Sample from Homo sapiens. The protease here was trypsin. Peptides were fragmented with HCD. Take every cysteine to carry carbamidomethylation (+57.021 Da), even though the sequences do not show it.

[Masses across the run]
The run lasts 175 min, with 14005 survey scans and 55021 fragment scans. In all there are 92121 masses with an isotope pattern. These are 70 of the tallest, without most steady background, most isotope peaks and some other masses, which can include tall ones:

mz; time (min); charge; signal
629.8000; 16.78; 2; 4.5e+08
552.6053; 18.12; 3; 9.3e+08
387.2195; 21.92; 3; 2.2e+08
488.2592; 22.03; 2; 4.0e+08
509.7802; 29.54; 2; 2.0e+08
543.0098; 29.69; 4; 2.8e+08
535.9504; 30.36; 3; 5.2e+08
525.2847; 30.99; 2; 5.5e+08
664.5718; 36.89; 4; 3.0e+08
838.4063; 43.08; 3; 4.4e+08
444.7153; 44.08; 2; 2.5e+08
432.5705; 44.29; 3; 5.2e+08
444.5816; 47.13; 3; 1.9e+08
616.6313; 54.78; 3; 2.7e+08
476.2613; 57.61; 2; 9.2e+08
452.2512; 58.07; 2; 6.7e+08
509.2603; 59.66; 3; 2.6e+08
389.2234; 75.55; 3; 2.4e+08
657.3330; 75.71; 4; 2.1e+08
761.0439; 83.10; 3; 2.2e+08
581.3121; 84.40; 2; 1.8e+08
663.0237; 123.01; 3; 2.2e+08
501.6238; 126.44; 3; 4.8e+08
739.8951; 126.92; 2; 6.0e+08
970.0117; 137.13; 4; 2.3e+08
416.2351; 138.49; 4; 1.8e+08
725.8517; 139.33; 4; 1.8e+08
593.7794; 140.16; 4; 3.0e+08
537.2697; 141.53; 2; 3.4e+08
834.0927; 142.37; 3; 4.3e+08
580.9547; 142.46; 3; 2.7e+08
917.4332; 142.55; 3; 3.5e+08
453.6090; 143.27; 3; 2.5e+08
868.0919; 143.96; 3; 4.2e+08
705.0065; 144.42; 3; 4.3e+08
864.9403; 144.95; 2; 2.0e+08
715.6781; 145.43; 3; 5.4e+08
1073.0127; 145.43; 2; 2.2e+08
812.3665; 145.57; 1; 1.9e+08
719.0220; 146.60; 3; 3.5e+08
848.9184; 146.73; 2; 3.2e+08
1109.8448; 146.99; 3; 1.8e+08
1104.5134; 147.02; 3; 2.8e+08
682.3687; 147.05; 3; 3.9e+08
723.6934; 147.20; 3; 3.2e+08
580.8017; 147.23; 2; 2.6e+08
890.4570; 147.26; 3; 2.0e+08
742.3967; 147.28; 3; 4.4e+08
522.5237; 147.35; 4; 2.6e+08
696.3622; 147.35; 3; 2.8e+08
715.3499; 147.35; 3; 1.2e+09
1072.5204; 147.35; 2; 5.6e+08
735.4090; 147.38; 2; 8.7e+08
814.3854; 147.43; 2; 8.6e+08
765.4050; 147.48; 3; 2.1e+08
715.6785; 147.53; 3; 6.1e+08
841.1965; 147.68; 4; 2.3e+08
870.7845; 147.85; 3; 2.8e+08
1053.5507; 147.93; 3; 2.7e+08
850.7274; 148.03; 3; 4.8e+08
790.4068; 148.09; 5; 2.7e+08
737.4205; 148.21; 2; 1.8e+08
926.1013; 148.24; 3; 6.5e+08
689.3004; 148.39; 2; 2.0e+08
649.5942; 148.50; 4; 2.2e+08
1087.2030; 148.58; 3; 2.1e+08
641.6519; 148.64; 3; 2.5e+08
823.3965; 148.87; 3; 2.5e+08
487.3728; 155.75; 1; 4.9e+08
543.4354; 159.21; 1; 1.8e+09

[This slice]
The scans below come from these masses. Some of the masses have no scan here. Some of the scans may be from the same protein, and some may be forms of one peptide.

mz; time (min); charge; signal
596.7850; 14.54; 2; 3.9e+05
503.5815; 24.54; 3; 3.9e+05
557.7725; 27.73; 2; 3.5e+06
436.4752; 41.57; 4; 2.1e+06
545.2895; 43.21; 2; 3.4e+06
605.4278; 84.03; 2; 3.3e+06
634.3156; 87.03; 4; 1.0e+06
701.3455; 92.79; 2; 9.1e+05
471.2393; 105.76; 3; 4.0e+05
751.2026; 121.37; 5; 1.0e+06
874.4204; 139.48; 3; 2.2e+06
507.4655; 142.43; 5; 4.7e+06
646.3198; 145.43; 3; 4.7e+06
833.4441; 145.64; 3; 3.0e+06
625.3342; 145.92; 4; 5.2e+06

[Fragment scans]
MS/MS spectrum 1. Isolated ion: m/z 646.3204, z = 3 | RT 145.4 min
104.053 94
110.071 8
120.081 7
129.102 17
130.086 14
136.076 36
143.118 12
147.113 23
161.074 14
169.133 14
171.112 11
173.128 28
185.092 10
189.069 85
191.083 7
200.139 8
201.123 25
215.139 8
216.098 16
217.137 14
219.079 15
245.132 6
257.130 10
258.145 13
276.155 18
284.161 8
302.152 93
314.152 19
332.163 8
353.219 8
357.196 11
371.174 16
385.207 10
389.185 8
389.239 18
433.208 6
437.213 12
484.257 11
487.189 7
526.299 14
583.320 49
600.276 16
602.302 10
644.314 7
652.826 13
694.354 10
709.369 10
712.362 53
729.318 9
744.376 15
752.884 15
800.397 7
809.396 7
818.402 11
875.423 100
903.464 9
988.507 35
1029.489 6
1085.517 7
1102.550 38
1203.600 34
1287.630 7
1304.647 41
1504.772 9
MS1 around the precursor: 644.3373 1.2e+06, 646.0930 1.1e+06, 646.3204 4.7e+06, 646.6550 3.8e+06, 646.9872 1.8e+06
Ion assignments: 147.113 is y_1, 276.155 is y_2, 389.239 is y_3, 526.299 is y_4, 583.320 is y_5, 712.362 is y_6, 875.423 is y_7, 988.507 is y_8, 1102.550 is y_9, 1203.600 is y_10, 602.302 is y_10^2+, 1304.647 is y_11, 652.826 is y_11^2+, 709.369 is y_12^2+, 1504.772 is y_13, 752.884 is y_13^2+, 818.402 is y_14^2+, 903.464 is y_16^2+, 189.069 is b_2, 302.152 is b_3, 129.102 is y_1-H2O, 130.086 is y_1-NH3, 258.145 is y_2-H2O, 694.354 is y_6-H2O, 1085.517 is y_9-NH3, 1287.630 is y_11-NH3, 644.314 is y_11-NH3^2+, 744.376 is y_13-NH3^2+, 809.396 is y_14-H2O^2+, 161.074 is a_2, 143.118 is internal GL-CO, 171.112 is internal GL, 173.128 is internal SL-CO, 191.083 is internal MS-CO, 201.123 is internal SL, 215.139 is internal LT, 216.098 is internal TN, 217.137 is internal LM-CO, 219.079 is internal MS, 245.132 is internal LM, 314.152 is internal LMS-H2O, 332.163 is internal LMS, 389.185 is internal GLMS, 433.208 is internal MSLT, 437.213 is internal EGHI, 104.053 is Imm-M, 110.071 is Imm-H, 136.076 is Imm-Y
Best candidate: MGLMSLTTNLYEGHIEK (high, 99%)

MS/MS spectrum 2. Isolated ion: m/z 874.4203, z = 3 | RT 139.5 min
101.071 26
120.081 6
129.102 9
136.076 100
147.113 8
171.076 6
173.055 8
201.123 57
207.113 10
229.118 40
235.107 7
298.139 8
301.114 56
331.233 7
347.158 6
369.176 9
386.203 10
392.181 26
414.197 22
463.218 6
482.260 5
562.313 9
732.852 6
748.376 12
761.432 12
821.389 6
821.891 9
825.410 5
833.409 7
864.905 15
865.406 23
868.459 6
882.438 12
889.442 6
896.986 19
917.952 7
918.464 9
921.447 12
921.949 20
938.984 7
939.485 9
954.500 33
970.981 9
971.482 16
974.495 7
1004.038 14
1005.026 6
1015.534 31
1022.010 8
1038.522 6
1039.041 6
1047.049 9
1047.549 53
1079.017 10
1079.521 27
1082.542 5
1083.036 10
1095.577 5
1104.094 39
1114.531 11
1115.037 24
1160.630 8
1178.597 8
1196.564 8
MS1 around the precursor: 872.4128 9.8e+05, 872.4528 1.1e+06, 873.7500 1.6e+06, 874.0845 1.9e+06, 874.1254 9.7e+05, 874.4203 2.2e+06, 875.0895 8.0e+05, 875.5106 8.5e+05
Ion assignments: nothing assigned
Best candidate: no confident match

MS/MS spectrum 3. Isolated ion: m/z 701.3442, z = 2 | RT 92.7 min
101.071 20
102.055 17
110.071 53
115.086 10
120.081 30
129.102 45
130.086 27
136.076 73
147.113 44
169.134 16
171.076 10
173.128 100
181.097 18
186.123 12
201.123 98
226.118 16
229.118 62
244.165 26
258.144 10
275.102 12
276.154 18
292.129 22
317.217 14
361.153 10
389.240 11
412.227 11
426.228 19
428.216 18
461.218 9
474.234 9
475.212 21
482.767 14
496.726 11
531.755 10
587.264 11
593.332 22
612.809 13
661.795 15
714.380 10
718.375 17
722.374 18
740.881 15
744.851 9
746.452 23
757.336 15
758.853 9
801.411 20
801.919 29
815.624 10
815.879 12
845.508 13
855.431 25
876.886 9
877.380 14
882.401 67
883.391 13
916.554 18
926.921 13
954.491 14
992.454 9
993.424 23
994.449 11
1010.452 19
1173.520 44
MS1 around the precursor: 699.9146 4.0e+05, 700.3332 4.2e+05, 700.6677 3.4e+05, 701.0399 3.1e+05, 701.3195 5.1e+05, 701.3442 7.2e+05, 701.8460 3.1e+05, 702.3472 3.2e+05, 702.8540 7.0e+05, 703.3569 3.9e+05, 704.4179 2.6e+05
Ion assignments: 147.113 is y_1, 276.154 is y_2, 389.240 is y_3, 593.332 is y_5, 722.374 is y_6, 882.401 is y_7, 229.118 is b_2, 129.102 is y_1-H2O, 130.086 is y_1-NH3, 258.144 is y_2-H2O, 201.123 is a_2, 102.055 is Imm-E, 120.081 is Imm-F, 136.076 is Imm-Y
Best candidate: VEYKCEGFLEK (fairly high, 90%)

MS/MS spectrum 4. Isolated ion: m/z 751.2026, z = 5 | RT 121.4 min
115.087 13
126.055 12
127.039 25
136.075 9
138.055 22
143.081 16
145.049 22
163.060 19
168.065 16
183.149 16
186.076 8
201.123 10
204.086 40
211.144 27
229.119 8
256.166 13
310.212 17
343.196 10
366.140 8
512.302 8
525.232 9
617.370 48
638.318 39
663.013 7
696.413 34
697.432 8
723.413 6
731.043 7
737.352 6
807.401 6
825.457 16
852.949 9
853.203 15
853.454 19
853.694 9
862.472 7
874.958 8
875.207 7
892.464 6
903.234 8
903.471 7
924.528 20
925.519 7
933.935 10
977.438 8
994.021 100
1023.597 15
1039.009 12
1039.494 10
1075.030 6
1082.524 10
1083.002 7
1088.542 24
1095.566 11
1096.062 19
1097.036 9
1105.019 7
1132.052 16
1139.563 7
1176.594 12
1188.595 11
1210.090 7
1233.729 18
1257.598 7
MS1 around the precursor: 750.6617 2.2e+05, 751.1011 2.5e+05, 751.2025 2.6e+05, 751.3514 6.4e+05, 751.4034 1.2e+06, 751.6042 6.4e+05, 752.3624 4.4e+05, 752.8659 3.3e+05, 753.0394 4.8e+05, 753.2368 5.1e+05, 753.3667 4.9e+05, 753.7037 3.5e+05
Ion assignments: 696.413 is y_7, 825.457 is y_8, 924.528 is y_9, 1023.597 is y_10, 512.302 is y_10^2+, 1233.729 is y_12, 617.370 is y_12^2+, 143.081 is b_2, 256.166 is b_3, 343.196 is b_4, 1105.019 is b_22^2+, 1210.090 is b_24^2+, 201.123 is y_2-NH3, 115.087 is a_2, 310.212 is internal PLV
Best candidate: AALSPVQEHETGRRSSSGEAGTPLVPIVVEPARPGAK via the M+1 peak (fairly high, 90%)

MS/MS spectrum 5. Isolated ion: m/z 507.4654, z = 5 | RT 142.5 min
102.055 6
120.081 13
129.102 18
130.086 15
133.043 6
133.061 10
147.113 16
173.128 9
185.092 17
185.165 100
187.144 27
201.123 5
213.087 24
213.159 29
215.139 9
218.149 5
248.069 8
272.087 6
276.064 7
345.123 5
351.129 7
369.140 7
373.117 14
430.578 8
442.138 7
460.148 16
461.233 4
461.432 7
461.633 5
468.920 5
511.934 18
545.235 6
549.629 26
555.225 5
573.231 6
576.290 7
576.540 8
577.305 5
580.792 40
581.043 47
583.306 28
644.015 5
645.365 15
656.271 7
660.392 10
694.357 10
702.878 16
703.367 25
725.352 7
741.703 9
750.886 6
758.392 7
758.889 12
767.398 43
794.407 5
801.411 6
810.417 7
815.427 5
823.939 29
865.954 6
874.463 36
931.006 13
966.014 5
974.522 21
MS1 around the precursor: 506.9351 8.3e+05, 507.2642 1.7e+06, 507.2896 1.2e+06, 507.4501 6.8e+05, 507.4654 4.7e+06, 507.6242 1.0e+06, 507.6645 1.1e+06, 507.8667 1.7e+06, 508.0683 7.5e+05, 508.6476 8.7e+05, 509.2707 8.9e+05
Ion assignments: 147.113 is y_1, 218.149 is y_2, 645.365 is y_10^2+, 430.578 is y_10^3+, 702.878 is y_11^2+, 468.920 is y_11^3+, 767.398 is y_12^2+, 511.934 is y_12^3+, 823.939 is y_13^2+, 549.629 is y_13^3+, 874.463 is y_14^2+, 583.306 is y_14^3+, 931.006 is y_15^2+, 974.522 is y_16^2+, 741.703 is y_18^3+, 213.159 is b_2, 129.102 is y_1-H2O, 130.086 is y_1-NH3, 201.123 is y_2-NH3, 694.357 is y_11-NH3^2+, 758.392 is y_12-H2O^2+, 758.889 is y_12-NH3^2+, 815.427 is y_13-NH3^2+, 865.954 is y_14-NH3^2+, 966.014 is y_16-NH3^2+, 185.165 is a_2, 185.092 is internal PD-CO, 187.144 is internal LT-CO, 213.087 is internal PD, 215.139 is internal LT, 248.069 is internal CS, 276.064 is internal DC, 373.117 is internal PDC, 460.148 is internal PDCS, 573.231 is internal PDCSL, 102.055 is Imm-E, 120.081 is Imm-F, 133.043 is Imm-C(cam)
Best candidate: VIPDCSLTLEDFLRYRHQAAK via the M+1 peak (high, 99%)

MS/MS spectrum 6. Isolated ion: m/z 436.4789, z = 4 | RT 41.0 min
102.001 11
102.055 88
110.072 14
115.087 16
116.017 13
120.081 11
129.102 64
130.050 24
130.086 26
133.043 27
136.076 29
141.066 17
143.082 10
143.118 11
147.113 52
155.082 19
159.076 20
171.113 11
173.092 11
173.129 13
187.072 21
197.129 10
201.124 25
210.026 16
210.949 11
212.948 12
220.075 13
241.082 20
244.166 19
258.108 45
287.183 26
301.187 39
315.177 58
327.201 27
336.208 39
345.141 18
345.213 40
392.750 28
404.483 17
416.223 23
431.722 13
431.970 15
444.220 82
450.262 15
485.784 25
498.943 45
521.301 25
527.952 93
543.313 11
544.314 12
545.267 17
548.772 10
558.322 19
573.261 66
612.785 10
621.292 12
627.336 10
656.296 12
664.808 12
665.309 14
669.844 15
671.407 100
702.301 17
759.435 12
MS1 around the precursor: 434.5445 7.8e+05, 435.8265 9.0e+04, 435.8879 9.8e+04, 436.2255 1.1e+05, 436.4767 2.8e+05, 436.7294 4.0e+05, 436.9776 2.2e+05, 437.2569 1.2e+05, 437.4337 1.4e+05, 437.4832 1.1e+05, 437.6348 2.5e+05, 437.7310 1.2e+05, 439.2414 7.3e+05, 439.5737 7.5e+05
Ion assignments: 147.113 is y_1, 345.213 is y_3, 671.407 is y_6, 336.208 is y_6^2+, 392.750 is y_7^2+, 450.262 is y_8^2+, 485.784 is y_9^2+, 521.301 is y_10^2+, 315.177 is b_3, 444.220 is b_4, 573.261 is b_5, 702.301 is b_6, 129.102 is y_1-H2O, 130.086 is y_1-NH3, 327.201 is y_3-H2O, 287.183 is a_3, 416.223 is a_4, 545.267 is a_5, 431.970 is parent-H2O^4+, 258.108 is internal AAD, 102.055 is Imm-E
Best candidate: RSAEEEAADLPTKPTK (high, 99%)

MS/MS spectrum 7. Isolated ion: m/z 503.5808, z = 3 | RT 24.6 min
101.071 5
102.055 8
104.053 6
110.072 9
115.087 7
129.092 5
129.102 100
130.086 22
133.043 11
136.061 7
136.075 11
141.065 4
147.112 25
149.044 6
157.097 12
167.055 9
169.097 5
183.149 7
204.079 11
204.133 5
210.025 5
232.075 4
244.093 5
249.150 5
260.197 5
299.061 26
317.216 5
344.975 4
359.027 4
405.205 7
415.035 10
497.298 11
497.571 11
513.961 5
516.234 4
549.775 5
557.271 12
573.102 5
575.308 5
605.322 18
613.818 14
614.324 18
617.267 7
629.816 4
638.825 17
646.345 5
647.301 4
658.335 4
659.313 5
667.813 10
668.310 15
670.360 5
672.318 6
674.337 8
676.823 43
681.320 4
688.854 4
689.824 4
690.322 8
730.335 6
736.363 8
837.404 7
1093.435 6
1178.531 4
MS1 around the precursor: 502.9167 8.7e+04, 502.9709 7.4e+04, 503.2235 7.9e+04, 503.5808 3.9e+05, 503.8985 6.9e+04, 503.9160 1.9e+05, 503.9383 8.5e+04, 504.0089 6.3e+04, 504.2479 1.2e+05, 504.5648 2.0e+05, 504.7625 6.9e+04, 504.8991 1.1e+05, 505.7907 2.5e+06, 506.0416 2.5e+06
Ion assignments: 147.112 is y_1, 260.197 is y_2, 317.216 is y_3, 605.322 is y_6, 736.363 is y_7, 837.404 is y_8, 676.823 is y_12^2+, 157.097 is b_2, 672.318 is b_6, 130.086 is y_1-NH3, 667.813 is y_12-H2O^2+, 668.310 is y_12-NH3^2+, 129.102 is a_2, 497.571 is parent-H2O^3+, 516.234 is internal CRAQ, 101.071 is Imm-Q, 104.053 is Imm-M, 133.043 is Imm-C(cam)
Best candidate: GVCRAQTMSNSGIK (high, 99%)

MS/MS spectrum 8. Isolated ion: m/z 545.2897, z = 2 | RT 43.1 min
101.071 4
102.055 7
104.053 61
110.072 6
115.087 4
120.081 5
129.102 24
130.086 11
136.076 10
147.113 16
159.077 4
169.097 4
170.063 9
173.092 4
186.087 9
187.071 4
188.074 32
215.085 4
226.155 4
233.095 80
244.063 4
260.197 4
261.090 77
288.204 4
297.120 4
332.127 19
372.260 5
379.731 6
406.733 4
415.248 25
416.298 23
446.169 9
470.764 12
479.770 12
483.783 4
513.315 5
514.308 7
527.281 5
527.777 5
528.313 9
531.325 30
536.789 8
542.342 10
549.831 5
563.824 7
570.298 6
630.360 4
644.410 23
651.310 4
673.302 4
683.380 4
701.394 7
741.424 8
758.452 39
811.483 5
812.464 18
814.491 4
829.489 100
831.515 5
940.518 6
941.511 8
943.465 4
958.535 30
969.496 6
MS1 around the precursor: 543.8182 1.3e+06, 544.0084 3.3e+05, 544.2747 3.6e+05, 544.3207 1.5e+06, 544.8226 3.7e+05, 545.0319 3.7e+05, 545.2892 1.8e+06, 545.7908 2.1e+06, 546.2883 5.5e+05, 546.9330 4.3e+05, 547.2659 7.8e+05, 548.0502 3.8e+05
Ion assignments: 147.113 is y_1, 260.197 is y_2, 416.298 is y_3, 531.325 is y_4, 644.410 is y_5, 758.452 is y_6, 379.731 is y_6^2+, 829.489 is y_7, 415.248 is y_7^2+, 958.535 is y_8, 479.770 is y_8^2+, 261.090 is b_2, 332.127 is b_3, 446.169 is b_4, 943.465 is b_8, 129.102 is y_1-H2O, 130.086 is y_1-NH3, 513.315 is y_4-H2O, 741.424 is y_6-NH3, 811.483 is y_7-H2O, 812.464 is y_7-NH3, 406.733 is y_7-NH3^2+, 940.518 is y_8-H2O, 941.511 is y_8-NH3, 470.764 is y_8-H2O^2+, 233.095 is a_2, 186.087 is internal AN, 102.055 is Imm-E, 104.053 is Imm-M
Best candidate: MEANIDRIK (high, 99%)

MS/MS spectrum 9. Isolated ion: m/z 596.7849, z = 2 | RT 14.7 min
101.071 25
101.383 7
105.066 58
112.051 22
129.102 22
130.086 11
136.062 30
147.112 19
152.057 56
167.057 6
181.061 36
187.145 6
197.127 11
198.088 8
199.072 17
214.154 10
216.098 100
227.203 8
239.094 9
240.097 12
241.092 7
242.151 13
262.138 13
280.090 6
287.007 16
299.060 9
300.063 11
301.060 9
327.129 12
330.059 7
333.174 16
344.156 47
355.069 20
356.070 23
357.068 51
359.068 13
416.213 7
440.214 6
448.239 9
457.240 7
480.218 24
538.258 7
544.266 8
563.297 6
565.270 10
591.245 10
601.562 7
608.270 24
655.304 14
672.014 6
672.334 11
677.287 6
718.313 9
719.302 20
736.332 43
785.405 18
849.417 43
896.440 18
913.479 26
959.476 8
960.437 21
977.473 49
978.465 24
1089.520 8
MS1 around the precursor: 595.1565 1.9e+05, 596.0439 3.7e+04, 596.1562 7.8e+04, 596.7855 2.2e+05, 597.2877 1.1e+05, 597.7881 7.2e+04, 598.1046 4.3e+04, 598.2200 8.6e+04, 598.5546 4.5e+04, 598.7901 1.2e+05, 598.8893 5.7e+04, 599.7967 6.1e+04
Ion assignments: 147.112 is y_1, 262.138 is y_2, 333.174 is y_3, 480.218 is y_4, 608.270 is y_5, 736.332 is y_6, 849.417 is y_7, 977.473 is y_8, 216.098 is b_2, 344.156 is b_3, 457.240 is b_4, 129.102 is y_1-H2O, 130.086 is y_1-NH3, 416.213 is y_4-CH4SO, 591.245 is y_5-NH3, 672.334 is y_6-CH4SO, 718.313 is y_6-H2O, 719.302 is y_6-NH3, 913.479 is y_8-CH4SO, 960.437 is y_8-NH3, 544.266 is y_9-H2O^2+, 198.088 is b_2-H2O, 199.072 is b_2-NH3, 327.129 is b_3-NH3, 440.214 is b_4-NH3, 214.154 is internal QI-CO, 242.151 is internal QI, 101.071 is Imm-Q
Best candidate: SQQIQQM(+15.99)ADK (high, 99%)

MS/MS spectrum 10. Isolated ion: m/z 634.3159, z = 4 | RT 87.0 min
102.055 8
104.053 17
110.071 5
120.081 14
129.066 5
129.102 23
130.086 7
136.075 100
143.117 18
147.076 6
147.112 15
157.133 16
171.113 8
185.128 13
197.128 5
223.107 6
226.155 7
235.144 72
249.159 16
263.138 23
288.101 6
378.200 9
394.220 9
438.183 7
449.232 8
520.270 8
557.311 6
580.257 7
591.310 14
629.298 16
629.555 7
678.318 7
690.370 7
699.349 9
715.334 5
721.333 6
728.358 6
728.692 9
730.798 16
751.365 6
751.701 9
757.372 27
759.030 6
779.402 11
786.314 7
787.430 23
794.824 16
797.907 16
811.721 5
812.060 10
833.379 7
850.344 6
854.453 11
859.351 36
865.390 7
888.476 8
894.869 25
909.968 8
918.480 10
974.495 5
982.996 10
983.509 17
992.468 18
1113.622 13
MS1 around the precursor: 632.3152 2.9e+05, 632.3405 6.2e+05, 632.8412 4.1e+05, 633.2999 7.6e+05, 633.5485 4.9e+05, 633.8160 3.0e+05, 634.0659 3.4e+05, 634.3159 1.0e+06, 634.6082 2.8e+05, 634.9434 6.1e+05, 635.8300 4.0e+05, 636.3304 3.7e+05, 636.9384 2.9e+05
Ion assignments: 147.112 is y_1, 378.200 is y_4, 449.232 is y_5, 520.270 is y_6, 591.310 is y_7, 690.370 is y_8, 787.430 is y_9, 394.220 is y_9^2+, 888.476 is y_10, 1113.622 is y_12, 557.311 is y_12^2+, 797.907 is y_16^2+, 854.453 is y_17^2+, 918.480 is y_18^2+, 982.996 is y_19^2+, 699.349 is y_20^3+, 728.358 is y_21^3+, 757.372 is y_22^3+, 811.721 is y_23^3+, 263.138 is b_2, 129.102 is y_1-H2O, 130.086 is y_1-NH3, 909.968 is y_18-NH3^2+, 974.495 is y_19-NH3^2+, 235.144 is a_2, 629.555 is parent-NH3^4+, 129.066 is internal AG, 143.117 is internal VA-CO, 171.113 is internal VA, 197.128 is internal PV, 226.155 is internal PK, 102.055 is Imm-E, 104.053 is Imm-M, 110.071 is Imm-H, 136.075 is Imm-Y, 728.692 is y_21^3+ isotope, 812.060 is y_23^3+ isotope
Best candidate: VYSSMEQLSQHEPKTPVAAAGSSK via the M+2 peak (high, 99%)

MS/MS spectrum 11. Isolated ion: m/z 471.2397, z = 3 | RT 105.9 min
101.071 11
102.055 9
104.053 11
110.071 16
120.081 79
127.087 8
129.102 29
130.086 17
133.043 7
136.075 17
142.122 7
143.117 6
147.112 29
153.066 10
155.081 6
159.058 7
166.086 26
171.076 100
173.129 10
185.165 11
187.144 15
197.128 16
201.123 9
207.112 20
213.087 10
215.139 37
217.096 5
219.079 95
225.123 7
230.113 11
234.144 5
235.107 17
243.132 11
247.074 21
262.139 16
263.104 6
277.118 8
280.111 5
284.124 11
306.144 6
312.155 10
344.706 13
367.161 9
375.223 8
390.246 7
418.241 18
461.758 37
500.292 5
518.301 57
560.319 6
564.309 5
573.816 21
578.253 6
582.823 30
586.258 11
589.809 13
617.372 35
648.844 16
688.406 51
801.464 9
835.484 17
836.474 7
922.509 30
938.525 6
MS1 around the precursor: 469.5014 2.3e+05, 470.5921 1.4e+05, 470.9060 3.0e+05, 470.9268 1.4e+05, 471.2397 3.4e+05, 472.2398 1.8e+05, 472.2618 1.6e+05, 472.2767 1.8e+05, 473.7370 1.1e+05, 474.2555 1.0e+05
Ion assignments: 147.112 is y_1, 234.144 is y_2, 390.246 is y_3, 518.301 is y_4, 617.372 is y_5, 688.406 is y_6, 344.706 is y_6^2+, 835.484 is y_7, 418.241 is y_7^2+, 922.509 is y_8, 461.758 is y_8^2+, 582.823 is y_10^2+, 247.074 is b_2, 129.102 is y_1-H2O, 130.086 is y_1-NH3, 500.292 is y_4-H2O, 573.816 is y_10-H2O^2+, 219.079 is a_2, 173.129 is internal LS-CO, 201.123 is internal LS, 207.112 is internal SF-CO, 215.139 is internal EL-CO, 217.096 is internal SF-H2O, 225.123 is internal EL-H2O, 235.107 is internal SF, 243.132 is internal EL, 306.144 is internal SFA, 101.071 is Imm-Q, 102.055 is Imm-E, 104.053 is Imm-M, 120.081 is Imm-F
Best candidate: DMELSFAVQRSK via the M+1 peak (high, 99%)

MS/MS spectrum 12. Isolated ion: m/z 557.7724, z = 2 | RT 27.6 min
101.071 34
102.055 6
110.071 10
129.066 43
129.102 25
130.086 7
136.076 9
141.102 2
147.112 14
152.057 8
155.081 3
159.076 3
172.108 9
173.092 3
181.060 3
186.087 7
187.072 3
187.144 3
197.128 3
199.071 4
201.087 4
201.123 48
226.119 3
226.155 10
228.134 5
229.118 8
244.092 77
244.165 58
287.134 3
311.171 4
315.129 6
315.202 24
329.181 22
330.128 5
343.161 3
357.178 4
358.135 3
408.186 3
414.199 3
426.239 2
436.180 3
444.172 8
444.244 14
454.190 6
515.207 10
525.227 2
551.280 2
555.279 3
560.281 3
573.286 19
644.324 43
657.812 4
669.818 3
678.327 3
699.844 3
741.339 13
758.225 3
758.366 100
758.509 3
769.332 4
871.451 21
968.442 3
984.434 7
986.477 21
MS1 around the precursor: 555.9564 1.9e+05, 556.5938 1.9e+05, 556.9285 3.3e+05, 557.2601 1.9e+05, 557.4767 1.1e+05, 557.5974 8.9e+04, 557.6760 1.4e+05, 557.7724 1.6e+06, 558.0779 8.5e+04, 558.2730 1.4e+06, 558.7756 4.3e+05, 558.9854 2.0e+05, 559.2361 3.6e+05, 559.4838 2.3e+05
Ion assignments: 147.112 is y_1, 244.165 is y_2, 315.202 is y_3, 444.244 is y_4, 573.286 is y_5, 644.324 is y_6, 758.366 is y_7, 871.451 is y_8, 986.477 is y_9, 129.066 is b_2, 244.092 is b_3, 357.178 is b_4, 129.102 is y_1-H2O, 130.086 is y_1-NH3, 226.155 is y_2-H2O, 555.279 is y_5-H2O, 741.339 is y_7-NH3, 454.190 is b_5-NH3, 525.227 is b_6-NH3, 101.071 is a_2, 329.181 is a_4, 159.076 is internal AD-CO, 173.092 is internal AE-CO, 186.087 is internal NA, 187.072 is internal AD, 201.087 is internal AE, 201.123 is internal DI-CO, 228.134 is internal IN, 229.118 is internal DI, 315.129 is internal NAE, 330.128 is internal AEE, 343.161 is internal DIN, 414.199 is internal ADIN, 444.172 is internal NAEE, 102.055 is Imm-E
Best candidate: GADINAEEAPK (high, 99%)

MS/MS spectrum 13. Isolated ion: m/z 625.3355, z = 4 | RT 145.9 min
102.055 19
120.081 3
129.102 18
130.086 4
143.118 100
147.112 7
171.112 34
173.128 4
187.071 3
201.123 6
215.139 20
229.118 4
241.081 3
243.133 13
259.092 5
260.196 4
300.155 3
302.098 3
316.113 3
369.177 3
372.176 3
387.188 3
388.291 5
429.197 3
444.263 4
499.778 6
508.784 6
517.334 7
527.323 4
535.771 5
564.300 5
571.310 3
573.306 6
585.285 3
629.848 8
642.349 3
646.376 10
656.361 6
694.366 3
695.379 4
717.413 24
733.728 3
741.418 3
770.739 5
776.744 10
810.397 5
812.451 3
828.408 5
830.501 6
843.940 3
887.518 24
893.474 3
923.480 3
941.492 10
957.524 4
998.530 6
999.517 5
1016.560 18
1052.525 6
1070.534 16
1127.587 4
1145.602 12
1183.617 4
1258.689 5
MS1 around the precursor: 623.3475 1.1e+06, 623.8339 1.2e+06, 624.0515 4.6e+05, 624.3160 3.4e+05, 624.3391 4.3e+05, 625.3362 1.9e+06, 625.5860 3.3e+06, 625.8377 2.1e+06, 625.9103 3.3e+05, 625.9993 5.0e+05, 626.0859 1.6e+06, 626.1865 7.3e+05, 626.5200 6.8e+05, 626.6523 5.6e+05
Ion assignments: 147.112 is y_1, 260.196 is y_2, 388.291 is y_3, 517.334 is y_4, 646.376 is y_5, 717.413 is y_6, 830.501 is y_7, 887.518 is y_8, 444.263 is y_8^2+, 1016.560 is y_9, 508.784 is y_9^2+, 1145.602 is y_10, 573.306 is y_10^2+, 1258.689 is y_11, 629.848 is y_11^2+, 694.366 is y_12^2+, 843.940 is y_15^2+, 893.474 is y_16^2+, 957.524 is y_17^2+, 733.728 is y_20^3+, 776.744 is y_21^3+, 171.112 is b_2, 300.155 is b_3, 585.285 is b_6, 812.451 is b_8, 129.102 is y_1-H2O, 130.086 is y_1-NH3, 499.778 is y_9-H2O^2+, 1127.587 is y_10-H2O, 564.300 is y_10-H2O^2+, 143.118 is a_2, 187.071 is internal AD, 201.123 is internal VE-CO, 215.139 is internal LE-CO, 229.118 is internal VE, 241.081 is internal EE-H2O, 243.133 is internal LE, 259.092 is internal EE, 302.098 is internal EDG, 316.113 is internal EEG, 369.177 is internal EEK-H2O, 372.176 is internal ELE, 387.188 is internal EEK, 429.197 is internal ADLE, 102.055 is Imm-E
Best candidate: AVEDGIKVADLELEEGLAEEKLK (high, 99%)

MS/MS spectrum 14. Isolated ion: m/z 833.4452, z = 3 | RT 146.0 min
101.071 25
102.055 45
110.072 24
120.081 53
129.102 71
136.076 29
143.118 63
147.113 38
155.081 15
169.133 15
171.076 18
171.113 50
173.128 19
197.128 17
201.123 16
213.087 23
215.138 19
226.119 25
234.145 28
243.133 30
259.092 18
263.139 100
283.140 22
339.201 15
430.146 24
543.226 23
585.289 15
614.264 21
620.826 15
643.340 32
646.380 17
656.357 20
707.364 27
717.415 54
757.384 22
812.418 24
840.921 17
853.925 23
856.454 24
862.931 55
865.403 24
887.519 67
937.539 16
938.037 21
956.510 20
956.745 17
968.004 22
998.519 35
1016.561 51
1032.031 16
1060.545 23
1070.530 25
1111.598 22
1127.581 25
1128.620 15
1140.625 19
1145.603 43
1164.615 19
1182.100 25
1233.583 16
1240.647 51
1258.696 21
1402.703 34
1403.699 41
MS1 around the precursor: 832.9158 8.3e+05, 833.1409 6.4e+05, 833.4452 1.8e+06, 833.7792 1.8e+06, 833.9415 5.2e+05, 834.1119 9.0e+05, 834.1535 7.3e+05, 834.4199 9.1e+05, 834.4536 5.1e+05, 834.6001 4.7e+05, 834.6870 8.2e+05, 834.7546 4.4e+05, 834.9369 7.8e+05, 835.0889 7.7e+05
Same neutral mass as scan 13, at another charge and at about the same time. Recurring here: scan 13's b_6, y_1, y_5, y_6, y_8, y_9, y_10 and y_11.
Ion assignments: 147.113 is y_1, 646.380 is y_5, 717.415 is y_6, 887.519 is y_8, 1016.561 is y_9, 1145.603 is y_10, 1258.696 is y_11, 1164.615 is y_21^2+, 171.113 is b_2, 585.289 is b_6, 998.519 is b_10, 1111.598 is b_11, 1240.647 is b_12, 620.826 is b_12^2+, 129.102 is y_1-H2O, 1127.581 is y_10-H2O, 143.118 is a_2, 102.055 is Imm-E
Best candidate: AVEDGIKVADLELEEGLAEEKLK (high, 99%)

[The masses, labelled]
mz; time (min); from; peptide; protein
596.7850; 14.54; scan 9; SQQIQQM(+15.99)ADK; CIT
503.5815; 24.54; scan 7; GVCRAQTMSNSGIK; AIMP1
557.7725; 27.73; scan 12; GADINAEEAPK; CAMK4
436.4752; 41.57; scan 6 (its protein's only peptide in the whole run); RSAEEEAADLPTKPTK; PCNP (rests on one peptide)
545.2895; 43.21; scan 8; MEANIDRIK; GNG2
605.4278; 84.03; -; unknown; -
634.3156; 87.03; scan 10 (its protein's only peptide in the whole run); VYSSMEQLSQHEPKTPVAAAGSSK via the M+2 peak; MAST1 (rests on one peptide)
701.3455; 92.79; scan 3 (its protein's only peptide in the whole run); VEYKCEGFLEK; MYO5C (rests on one peptide)
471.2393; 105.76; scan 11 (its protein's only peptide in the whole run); DMELSFAVQRSK via the M+1 peak; MKRN1 (rests on one peptide)
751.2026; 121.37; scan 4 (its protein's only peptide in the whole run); AALSPVQEHETGRRSSSGEAGTPLVPIVVEPARPGAK via the M+1 peak; MAST1 (rests on one peptide)
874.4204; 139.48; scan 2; unknown; -
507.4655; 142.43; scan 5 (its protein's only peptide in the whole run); VIPDCSLTLEDFLRYRHQAAK via the M+1 peak; PHF24 (rests on one peptide)
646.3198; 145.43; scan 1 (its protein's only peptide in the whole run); MGLMSLTTNLYEGHIEK; MAST1 (rests on one peptide)
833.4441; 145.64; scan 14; AVEDGIKVADLELEEGLAEEKLK; CAMK4
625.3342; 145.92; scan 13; AVEDGIKVADLELEEGLAEEKLK; CAMK4

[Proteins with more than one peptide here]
- Scans 1, 4 and 10: 3 peptides of Microtubule-associated serine/threonine-protein kinase 1 (MAST1, Q9Y2H9). These scans cover residues 521-537, 714-737 and 1410-1446 of its 1570 residues.
- Scans 12, 13 and 14: 2 peptides of Calcium/calmodulin-dependent protein kinase type IV (CAMK4, Q16566). These scans cover residues 405-415 and 420-442 of its 473 residues.